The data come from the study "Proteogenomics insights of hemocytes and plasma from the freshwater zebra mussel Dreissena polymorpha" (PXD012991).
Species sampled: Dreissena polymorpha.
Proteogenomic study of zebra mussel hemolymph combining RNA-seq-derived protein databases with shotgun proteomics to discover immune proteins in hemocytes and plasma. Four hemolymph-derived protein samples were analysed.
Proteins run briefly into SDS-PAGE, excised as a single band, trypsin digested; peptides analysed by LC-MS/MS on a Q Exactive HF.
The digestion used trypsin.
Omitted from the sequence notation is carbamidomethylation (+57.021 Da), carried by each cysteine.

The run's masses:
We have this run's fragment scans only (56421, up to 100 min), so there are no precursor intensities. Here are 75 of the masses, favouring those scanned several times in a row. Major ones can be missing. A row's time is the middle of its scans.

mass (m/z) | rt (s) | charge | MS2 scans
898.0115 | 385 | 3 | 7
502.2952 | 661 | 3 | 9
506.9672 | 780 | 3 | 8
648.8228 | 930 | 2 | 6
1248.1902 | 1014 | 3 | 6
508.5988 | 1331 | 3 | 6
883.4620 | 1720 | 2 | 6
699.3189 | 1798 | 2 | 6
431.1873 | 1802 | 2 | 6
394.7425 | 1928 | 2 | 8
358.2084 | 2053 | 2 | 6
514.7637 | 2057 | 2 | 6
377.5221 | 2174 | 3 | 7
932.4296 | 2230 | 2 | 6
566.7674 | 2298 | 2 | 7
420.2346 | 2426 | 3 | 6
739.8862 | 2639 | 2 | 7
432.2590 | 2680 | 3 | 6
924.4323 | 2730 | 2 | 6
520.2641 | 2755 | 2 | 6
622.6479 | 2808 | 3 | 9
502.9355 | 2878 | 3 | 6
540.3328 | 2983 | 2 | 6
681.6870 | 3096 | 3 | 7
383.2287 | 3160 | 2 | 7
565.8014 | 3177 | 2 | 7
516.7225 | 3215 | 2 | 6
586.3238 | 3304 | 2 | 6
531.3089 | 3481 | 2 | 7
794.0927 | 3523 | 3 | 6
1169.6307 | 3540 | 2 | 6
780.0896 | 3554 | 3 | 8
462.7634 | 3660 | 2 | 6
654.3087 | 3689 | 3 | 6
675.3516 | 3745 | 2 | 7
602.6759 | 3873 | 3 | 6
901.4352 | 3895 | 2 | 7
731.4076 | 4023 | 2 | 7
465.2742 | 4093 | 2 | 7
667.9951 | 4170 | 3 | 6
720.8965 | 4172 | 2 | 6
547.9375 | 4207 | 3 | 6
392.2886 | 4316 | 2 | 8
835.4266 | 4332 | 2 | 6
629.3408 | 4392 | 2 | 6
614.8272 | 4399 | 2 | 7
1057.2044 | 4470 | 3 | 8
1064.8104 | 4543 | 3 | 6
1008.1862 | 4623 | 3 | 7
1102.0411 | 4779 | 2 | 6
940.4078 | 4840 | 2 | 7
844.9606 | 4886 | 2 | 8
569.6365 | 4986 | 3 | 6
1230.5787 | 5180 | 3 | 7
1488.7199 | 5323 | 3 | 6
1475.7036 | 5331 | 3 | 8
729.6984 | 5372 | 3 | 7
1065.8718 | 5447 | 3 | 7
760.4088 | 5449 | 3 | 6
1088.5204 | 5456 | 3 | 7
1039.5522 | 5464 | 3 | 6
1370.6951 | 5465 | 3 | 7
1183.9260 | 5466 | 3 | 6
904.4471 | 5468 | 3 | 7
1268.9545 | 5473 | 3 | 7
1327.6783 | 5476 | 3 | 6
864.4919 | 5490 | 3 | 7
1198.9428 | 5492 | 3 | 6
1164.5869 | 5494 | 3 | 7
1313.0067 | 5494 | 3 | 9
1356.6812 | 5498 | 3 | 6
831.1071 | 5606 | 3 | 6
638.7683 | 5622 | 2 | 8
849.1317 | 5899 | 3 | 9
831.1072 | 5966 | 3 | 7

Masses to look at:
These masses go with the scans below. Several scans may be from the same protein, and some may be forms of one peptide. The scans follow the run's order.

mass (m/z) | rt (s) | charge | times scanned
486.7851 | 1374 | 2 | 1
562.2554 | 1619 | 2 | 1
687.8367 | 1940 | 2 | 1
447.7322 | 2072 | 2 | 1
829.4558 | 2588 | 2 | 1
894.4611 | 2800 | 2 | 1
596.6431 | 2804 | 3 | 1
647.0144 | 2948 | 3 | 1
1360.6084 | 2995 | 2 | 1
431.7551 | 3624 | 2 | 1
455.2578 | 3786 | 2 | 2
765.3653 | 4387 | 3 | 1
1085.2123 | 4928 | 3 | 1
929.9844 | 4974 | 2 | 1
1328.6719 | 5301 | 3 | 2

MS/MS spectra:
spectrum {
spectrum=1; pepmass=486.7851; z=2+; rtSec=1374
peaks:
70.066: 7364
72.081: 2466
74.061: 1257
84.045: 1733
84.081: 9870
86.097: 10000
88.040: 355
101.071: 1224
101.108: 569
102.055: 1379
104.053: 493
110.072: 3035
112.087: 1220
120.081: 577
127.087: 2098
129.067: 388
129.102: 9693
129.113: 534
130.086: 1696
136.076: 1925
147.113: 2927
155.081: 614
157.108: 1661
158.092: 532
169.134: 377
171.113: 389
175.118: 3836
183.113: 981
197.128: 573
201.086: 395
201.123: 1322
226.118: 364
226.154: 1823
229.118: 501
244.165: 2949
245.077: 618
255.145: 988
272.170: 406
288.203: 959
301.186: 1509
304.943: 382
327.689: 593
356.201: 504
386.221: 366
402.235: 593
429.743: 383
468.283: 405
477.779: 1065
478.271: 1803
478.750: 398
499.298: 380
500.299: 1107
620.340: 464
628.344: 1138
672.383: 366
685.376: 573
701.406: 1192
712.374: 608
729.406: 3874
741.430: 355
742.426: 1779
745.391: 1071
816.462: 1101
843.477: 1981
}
Possible sequences:
  RPVFATGPK (99%)
Peak annotations:
70.07  immonium P
72.08  immonium V
74.06  immonium T
84.08  immonium K-NH3
101.11  immonium K
112.09  immonium R-NH3
120.08  immonium F
129.10  y1-H2O
129.11  a1
130.09  y1-NH3
147.11  y1
226.15  y2-H2O
244.17  y2
301.19  y3
327.69  b6-H2O^2
356.20  b7-H2O^2
402.24  y4
477.78  precursor-H2O^2
478.27  precursor-NH3^2
500.30  b4
620.34  y6
672.38  b6
701.41  a7
712.37  b7-NH3
729.41  b7
816.46  y8

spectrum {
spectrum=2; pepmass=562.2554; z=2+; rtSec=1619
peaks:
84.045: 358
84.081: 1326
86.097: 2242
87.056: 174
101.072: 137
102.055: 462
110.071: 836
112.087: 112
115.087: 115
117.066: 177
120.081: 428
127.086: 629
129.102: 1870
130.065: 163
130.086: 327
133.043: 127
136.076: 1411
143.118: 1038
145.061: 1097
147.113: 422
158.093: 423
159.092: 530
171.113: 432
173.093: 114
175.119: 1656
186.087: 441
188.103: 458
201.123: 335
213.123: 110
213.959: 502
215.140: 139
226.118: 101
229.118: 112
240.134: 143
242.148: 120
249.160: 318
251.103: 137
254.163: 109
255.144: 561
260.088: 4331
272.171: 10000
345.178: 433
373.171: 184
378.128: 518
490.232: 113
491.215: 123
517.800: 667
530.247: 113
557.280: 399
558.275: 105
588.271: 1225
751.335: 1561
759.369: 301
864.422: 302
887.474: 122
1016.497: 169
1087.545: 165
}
Possible sequences:
  SGDLYSNDPR (99%)
Peak annotations:
86.10  immonium L/I
87.06  immonium N
112.09  immonium R-NH3
117.07  a2
136.08  immonium Y
145.06  b2
158.09  y1-NH3
175.12  y1
201.12  internal DL-CO
229.12  internal DL
251.10  internal YS
254.16  y2-H2O
255.14  y2-NH3
260.09  b3
272.17  y2
345.18  a4
373.17  b4
490.23  y8^2
588.27  y5
751.34  y6
864.42  y7

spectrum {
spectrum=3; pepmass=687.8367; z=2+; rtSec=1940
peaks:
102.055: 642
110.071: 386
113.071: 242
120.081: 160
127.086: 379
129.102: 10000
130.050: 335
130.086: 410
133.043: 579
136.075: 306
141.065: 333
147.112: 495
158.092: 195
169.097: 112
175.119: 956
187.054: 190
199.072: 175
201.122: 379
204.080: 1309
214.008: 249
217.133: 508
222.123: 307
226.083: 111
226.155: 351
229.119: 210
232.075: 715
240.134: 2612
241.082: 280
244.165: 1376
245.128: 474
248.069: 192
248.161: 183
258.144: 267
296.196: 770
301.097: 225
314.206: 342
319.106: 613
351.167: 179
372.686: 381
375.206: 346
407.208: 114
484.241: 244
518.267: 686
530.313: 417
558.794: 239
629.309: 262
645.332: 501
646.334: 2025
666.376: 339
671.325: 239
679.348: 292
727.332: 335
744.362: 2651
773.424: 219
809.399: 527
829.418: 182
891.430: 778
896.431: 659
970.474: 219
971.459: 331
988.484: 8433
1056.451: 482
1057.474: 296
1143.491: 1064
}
Possible sequences:
  (ac)-SEKPFPESQGAR (99%)
Peak annotations:
102.06  a1
120.08  immonium F
130.05  b1
158.09  y1-NH3
175.12  y1
241.08  b2-H2O
372.69  y7^2
484.24  b4
518.27  y5
558.79  y10^2
727.33  y7-NH3
744.36  y7
891.43  y8
970.47  y9-H2O
971.46  y9-NH3
988.48  y9
Likely interfering peptide: CASCSYPAATMR, 2+, precursor 687.78. Ions: b2 232.08, b3 319.11, y3 407.21, y6 646.33, y7 809.40, y8 896.43, y10 1143.49

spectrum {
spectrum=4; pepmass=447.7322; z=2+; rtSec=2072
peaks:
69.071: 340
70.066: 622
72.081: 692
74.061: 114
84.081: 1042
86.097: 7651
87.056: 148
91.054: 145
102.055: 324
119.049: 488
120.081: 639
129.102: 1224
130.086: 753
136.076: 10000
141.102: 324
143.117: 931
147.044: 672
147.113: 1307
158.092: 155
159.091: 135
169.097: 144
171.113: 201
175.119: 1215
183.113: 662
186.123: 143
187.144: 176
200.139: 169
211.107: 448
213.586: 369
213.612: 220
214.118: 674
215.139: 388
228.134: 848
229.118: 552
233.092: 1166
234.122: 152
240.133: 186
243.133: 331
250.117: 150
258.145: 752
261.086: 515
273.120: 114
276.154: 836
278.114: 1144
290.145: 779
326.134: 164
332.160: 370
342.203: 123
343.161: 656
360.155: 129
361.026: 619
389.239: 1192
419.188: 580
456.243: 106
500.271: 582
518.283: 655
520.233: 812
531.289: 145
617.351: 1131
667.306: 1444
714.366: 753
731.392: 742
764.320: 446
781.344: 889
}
Possible sequences:
  NYVELEK (90%)
Peak annotations:
72.08  immonium V
84.08  immonium K-NH3
86.10  immonium L/I
87.06  a1
102.06  immonium E
129.10  y1-H2O
130.09  y1-NH3
136.08  immonium Y
147.11  y1
211.11  internal VE-H2O
215.14  internal EL-CO
229.12  internal VE
243.13  internal EL
250.12  a2
258.15  y2-H2O
261.09  b2-NH3
276.15  y2
278.11  b2
342.20  internal VEL
360.16  b3-NH3
389.24  y3
500.27  y4-H2O
518.28  y4
617.35  y5
Likely interfering peptide: INFTEDR, 2+, precursor 447.72. Ions: y1 175.12, b2 228.13, y2 290.15, y3 419.19, y4 520.23, y5 667.31, y6 781.34

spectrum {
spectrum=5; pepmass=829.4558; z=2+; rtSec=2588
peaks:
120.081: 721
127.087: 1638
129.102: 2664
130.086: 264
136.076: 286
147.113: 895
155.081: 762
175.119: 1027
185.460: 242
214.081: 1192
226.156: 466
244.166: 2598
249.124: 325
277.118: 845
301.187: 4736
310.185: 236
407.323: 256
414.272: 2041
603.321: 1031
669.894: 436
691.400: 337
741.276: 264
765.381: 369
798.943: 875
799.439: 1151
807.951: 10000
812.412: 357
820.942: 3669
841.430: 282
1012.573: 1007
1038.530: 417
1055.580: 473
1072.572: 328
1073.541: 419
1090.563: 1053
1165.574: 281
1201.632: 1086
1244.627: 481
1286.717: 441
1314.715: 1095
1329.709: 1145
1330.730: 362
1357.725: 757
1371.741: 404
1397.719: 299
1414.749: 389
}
Possible sequences: unidentified

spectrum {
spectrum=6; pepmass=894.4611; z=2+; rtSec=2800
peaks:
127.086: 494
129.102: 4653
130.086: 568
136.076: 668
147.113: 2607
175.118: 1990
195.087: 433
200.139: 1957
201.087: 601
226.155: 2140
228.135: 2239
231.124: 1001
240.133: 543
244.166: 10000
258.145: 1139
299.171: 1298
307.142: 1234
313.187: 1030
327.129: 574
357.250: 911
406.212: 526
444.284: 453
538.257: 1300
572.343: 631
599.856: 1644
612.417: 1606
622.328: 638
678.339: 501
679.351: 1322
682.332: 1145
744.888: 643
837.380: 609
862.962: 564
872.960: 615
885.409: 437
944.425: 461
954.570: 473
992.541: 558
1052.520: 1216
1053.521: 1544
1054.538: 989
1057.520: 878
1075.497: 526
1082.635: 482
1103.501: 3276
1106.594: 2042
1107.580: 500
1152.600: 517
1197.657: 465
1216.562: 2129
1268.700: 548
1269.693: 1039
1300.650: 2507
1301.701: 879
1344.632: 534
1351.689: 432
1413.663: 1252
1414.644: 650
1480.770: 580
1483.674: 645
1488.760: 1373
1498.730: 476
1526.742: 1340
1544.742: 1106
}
Possible sequences:
  LGSMVGHNSGYIQSLPK (99%)
Peak annotations:
129.10  y1-H2O
130.09  y1-NH3
136.08  immonium Y
147.11  y1
195.09  internal GH
226.16  y2-H2O
240.13  b3-H2O
244.17  y2
258.15  b3
357.25  y3
444.28  y4
572.34  y5
622.33  y11^2
682.33  b7
992.54  y9
1075.50  a11
1103.50  b11
1106.59  y10
1216.56  b12
1300.65  y12
1344.63  b13
1413.66  b14-H2O
1414.64  b14-NH3
1526.74  b15-H2O
1544.74  b15

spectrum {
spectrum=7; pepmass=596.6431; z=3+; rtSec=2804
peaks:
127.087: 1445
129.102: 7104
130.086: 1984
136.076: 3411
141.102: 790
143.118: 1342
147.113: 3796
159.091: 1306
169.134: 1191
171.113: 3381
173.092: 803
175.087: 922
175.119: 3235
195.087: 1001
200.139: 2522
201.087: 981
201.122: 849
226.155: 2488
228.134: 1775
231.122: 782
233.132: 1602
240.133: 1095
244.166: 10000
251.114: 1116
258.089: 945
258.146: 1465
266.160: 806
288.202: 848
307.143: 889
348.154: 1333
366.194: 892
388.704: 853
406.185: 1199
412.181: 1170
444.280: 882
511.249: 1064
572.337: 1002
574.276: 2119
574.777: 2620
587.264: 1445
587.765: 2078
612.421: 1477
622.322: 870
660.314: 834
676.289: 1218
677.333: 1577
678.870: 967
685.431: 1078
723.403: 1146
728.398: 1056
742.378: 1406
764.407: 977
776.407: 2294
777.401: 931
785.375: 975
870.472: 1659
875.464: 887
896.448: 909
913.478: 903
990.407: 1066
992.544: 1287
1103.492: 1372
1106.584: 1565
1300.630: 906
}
Same neutral mass as scan 6, in a different charge state and at about the same time. Recurring here: that scan's b11, y1, y2, y4, y5, y9, y10 and y11^2.
Possible sequences:
  LGSMVGHNSGYIQSLPK (99%)
Peak annotations:
129.10  y1-H2O
130.09  y1-NH3
136.08  immonium Y
143.12  a2
147.11  y1
171.11  b2
226.16  y2-H2O
240.13  b3-H2O
244.17  y2
258.15  b3
444.28  y4
572.34  y5
622.32  y11^2
685.43  y6
992.54  y9
1103.49  b11
1106.58  y10

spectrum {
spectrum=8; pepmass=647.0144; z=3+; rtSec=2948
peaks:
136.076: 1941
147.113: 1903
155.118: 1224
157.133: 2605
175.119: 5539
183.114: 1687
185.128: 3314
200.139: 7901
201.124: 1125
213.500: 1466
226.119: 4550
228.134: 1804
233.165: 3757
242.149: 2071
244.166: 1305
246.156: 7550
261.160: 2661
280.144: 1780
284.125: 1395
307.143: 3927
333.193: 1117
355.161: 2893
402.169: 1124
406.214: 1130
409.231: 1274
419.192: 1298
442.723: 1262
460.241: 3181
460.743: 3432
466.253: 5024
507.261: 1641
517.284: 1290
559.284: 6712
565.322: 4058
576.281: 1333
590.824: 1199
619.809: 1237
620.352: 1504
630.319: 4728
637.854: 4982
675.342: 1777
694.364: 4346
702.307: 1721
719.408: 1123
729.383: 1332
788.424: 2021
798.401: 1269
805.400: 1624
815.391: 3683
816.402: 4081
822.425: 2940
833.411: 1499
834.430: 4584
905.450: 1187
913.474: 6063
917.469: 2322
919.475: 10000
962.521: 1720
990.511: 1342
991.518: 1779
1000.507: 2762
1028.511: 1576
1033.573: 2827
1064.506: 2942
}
Possible sequences:
  LAIQLNEKDPSVAPTDAR at M+1 (85%)
Peak annotations:
157.13  a2
175.12  y1
185.13  b2
246.16  y2
280.14  y5^2
559.28  y5
630.32  y6
729.38  y7
798.40  y8-H2O
913.47  y9
1028.51  y10

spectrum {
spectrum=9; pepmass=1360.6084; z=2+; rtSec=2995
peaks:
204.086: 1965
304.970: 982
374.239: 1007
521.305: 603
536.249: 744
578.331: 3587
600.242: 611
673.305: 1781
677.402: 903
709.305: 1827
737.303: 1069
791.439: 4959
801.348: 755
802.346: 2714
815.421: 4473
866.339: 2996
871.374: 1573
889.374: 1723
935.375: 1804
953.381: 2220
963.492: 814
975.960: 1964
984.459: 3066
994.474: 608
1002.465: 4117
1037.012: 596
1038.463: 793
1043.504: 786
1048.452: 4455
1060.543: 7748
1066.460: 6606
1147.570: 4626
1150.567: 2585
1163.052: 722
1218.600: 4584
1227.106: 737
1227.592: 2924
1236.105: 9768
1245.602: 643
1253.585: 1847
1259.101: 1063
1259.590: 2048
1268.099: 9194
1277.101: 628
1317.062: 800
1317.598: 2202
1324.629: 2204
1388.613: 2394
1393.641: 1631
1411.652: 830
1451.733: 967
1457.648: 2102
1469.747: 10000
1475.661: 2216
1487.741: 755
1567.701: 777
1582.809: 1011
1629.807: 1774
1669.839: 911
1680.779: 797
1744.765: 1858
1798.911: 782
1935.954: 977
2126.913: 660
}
Possible sequences: no confident match

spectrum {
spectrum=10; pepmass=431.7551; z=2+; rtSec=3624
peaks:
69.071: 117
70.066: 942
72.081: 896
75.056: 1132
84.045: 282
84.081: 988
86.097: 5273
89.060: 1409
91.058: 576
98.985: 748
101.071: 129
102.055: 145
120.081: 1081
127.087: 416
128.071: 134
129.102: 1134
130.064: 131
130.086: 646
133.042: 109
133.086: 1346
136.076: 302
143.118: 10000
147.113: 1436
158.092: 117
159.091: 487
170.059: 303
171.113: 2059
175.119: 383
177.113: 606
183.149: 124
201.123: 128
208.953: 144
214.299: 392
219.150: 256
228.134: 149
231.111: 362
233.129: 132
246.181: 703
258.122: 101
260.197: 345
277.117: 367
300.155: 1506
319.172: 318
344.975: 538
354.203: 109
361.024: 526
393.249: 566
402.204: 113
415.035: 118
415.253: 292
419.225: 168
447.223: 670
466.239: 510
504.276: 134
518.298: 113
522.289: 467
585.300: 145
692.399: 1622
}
Possible sequences:
  GIGLEFVK (99%)
Peak annotations:
72.08  immonium V
84.05  immonium E-H2O
84.08  immonium K-NH3
86.10  immonium L/I
102.06  immonium E
120.08  immonium F
129.10  y1-H2O
130.09  y1-NH3
143.12  a2
147.11  y1
171.11  b2
228.13  b3
246.18  y2
277.12  internal EF
300.16  internal GLE
393.25  y3
447.22  internal GLEF
504.28  y4-H2O
522.29  y4
692.40  y6

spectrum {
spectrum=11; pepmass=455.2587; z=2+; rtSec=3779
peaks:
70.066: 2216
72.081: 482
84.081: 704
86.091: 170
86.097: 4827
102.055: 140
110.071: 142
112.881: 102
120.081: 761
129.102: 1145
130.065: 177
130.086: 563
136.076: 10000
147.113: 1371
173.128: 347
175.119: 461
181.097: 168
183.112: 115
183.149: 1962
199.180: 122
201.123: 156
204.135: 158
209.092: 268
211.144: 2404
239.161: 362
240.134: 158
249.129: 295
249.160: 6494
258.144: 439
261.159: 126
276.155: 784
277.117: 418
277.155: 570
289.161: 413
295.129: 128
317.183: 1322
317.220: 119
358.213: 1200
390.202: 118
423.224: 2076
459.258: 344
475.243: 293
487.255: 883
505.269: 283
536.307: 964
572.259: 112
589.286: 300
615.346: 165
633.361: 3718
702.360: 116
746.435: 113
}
Possible sequences:
  YLPLFEK (99%)
Peak annotations:
70.07  immonium P
84.08  immonium K-NH3
86.10  immonium L/I
102.06  immonium E
120.08  immonium F
129.10  y1-H2O
130.09  y1-NH3
136.08  immonium Y
147.11  y1
183.15  internal LP-CO
211.14  internal LP
249.16  a2
258.14  y2-H2O
261.16  internal LF
276.16  y2
277.12  internal FE
277.16  b2
317.18  y5^2
358.21  internal PLF
390.20  internal LFE
423.22  y3
487.26  internal PLFE
536.31  y4
615.35  y5-H2O
633.36  y5

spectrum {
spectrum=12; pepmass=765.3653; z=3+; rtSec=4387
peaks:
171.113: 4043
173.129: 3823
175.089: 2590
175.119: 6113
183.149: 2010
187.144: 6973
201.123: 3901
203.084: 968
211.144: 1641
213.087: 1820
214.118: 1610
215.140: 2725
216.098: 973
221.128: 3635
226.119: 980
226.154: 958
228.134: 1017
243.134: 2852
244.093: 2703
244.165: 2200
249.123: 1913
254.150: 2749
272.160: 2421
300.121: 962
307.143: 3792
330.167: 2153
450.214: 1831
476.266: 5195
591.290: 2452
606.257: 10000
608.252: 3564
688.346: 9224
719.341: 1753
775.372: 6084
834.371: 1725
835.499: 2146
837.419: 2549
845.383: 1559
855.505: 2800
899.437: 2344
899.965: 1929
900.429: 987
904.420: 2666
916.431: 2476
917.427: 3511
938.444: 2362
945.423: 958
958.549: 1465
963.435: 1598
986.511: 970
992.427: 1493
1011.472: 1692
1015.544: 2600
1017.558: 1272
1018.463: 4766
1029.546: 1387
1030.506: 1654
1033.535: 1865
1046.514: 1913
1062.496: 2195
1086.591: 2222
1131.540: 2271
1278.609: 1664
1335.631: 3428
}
Possible sequences:
  GLTFLCEHGFINESPDMVAR at M+1 (99%)
Peak annotations:
171.11  b2
175.12  y1
244.17  a3
254.15  b3-H2O
272.16  b3
300.12  internal SPD
476.27  y4
591.29  y5
688.35  y6
775.37  y7
904.42  y8
1011.47  y17^2
1018.46  y9
1131.54  y10
1278.61  y11
1335.63  y12

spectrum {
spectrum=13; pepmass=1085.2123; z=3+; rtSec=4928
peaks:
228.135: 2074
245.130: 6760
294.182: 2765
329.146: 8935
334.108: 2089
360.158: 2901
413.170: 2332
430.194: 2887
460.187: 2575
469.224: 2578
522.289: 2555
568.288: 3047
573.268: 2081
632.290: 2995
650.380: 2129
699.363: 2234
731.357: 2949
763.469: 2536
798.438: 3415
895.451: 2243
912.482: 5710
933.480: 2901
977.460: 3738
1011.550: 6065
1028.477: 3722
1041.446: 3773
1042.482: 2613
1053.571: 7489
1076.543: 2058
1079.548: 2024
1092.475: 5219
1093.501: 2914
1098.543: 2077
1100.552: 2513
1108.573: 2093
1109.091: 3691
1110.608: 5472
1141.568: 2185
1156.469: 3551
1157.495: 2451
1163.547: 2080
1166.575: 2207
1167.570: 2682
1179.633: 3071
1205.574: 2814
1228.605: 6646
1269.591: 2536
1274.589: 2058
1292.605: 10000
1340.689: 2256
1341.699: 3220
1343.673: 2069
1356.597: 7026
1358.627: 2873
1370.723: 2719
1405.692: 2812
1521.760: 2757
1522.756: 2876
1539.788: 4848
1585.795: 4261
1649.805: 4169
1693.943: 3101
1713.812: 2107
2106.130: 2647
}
Possible sequences:
  NVDMLSDMIQPADEPILNHLQDIKVEFK at M+1 (90%)
Peak annotations:
294.18  y2
329.15  b3
334.11  internal SDM
360.16  internal DML
413.17  internal PADE
460.19  b4
522.29  y4
573.27  b5
650.38  y5
763.47  y6
1053.57  y18^2
1108.57  y19-H2O^2
1109.09  y19-NH3^2
1340.69  y23^2
1370.72  y11
1693.94  y14
2106.13  y18

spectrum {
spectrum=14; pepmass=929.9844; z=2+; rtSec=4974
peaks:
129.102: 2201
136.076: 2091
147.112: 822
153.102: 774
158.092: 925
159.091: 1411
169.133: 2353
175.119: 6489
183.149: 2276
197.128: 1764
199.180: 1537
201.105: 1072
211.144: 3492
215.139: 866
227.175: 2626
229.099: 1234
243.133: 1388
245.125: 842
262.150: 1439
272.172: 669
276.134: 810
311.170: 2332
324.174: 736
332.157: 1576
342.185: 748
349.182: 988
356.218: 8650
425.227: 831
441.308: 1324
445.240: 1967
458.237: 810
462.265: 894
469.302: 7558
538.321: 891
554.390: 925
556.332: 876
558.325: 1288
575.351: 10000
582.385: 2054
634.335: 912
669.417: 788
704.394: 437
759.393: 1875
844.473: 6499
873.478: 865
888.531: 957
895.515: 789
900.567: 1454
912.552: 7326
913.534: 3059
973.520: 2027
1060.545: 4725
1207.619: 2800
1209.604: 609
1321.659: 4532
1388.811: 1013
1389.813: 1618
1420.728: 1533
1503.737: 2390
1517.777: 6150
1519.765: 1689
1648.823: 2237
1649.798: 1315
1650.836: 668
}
Possible sequences:
  IPMPVNFSEPLSMLQR (99%)
Peak annotations:
158.09  y1-NH3
175.12  y1
183.15  a2
211.14  b2
311.17  internal PVN
324.17  b3-H2O
342.19  b3
458.24  internal PVNF
634.34  y5
759.39  y13^2
844.47  y7
973.52  y8
1060.55  y9
1207.62  y10
1321.66  y11
1420.73  y12
1517.78  y13
1648.82  y14

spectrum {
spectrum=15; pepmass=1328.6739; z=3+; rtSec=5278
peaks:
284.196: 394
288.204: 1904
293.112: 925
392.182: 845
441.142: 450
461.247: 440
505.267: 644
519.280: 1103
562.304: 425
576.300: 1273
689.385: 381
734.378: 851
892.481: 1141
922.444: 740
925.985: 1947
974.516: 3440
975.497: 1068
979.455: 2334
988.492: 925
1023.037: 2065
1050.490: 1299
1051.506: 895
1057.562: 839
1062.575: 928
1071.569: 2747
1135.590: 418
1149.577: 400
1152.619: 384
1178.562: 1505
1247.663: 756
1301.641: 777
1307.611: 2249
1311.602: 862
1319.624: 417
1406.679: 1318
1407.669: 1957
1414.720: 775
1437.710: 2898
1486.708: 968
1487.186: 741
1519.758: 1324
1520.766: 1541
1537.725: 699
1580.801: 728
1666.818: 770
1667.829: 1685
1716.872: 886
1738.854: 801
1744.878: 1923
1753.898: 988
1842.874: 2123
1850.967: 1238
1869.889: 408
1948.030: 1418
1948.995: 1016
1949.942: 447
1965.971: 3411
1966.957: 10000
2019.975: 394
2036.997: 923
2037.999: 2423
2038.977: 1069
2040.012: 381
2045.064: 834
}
Possible sequences:
  GNVGNVLLDNRSES(ph)PPLPPPPPELLEDFAAASAPVAPR (80%)
  GNVGNVLLDNRS(ph)ESPPLPPPPPELLEDFAAASAPVAPR (10%)
Peak annotations for the first candidate:
925.99  y18^2
974.52  y19^2
1023.04  y20^2
1057.56  y11
1062.58  y21-H2O^2
1071.57  y21^2
1135.59  b11-NH3
1152.62  b11
1301.64  y13
1406.68  b26^2
1407.67  y27-H2O^2
1414.72  y14
1437.71  b14-H3PO4
1537.73  b28^2
1744.88  b17-H3PO4
1753.90  y17
1842.87  b17
1850.97  y18
1948.03  y19
2019.98  b19-NH3
2037.00  b19
2045.06  y20

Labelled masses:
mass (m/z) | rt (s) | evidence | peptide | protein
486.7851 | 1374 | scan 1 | RPVFATGPK | Oxysterol-binding protein (A0A9D4LFJ3)
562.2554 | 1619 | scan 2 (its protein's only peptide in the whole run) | SGDLYSNDPR | SEC7 domain-containing protein (A0A9D4RWK6) (rests on one peptide)
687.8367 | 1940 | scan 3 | (ac)-SEKPFPESQGAR | Cystathionine beta-synthase (A0A9D4C1J5)
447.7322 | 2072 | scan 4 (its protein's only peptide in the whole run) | NYVELEK | HECT domain-containing protein (A0A9D4BD84) (rests on one peptide)
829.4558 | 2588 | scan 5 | unlabelled | -
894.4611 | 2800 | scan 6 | LGSMVGHNSGYIQSLPK | Nucleosome assembly protein 1-like 1 (A0A9D4RQ98)
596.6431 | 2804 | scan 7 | LGSMVGHNSGYIQSLPK | Nucleosome assembly protein 1-like 1 (A0A9D4RQ98)
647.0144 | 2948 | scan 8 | LAIQLNEKDPSVAPTDAR at M+1 | Oxysterol-binding protein (A0A9D4LFJ3)
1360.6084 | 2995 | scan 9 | unlabelled | -
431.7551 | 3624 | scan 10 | GIGLEFVK | C-factor (A0A9D4MRM7)
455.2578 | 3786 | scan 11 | YLPLFEK | Nucleosome assembly protein 1-like 1 (A0A9D4RQ98)
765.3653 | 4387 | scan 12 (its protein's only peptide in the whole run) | GLTFLCEHGFINESPDMVAR at M+1 | SEC7 domain-containing protein (A0A9D4RWK6) (rests on one peptide)
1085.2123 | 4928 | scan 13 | NVDMLSDMIQPADEPILNHLQDIKVEFK at M+1 | Nucleosome assembly protein 1-like 1 (A0A9D4RQ98)
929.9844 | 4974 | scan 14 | IPMPVNFSEPLSMLQR | Oxysterol-binding protein (A0A9D4LFJ3)
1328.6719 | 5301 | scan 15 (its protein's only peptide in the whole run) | GNVGNVLLDNRSES(ph)PPLPPPPPELLEDFAAASAPVAPR (site uncertain) | Uncharacterized protein (A0A9D4JBJ7) (rests on one peptide)

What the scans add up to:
- Scans 1, 8 and 14: 3 peptides of Oxysterol-binding protein (DPMN_100244, A0A9D4LFJ3). These scans cover residues 388-403, 617-625 and 647-664 of its 785 residues.
- Scans 2 and 12: 2 peptides of SEC7 domain-containing protein (DPMN_005176, A0A9D4RWK6). These scans cover residues 320-329 and 672-691 of its 1136 residues.
- Scans 6, 7, 11 and 13: 3 peptides of Nucleosome assembly protein 1-like 1 (DPMN_000797, A0A9D4RQ98). These scans cover residues 57-73, 111-117 and 199-226 of its 409 residues.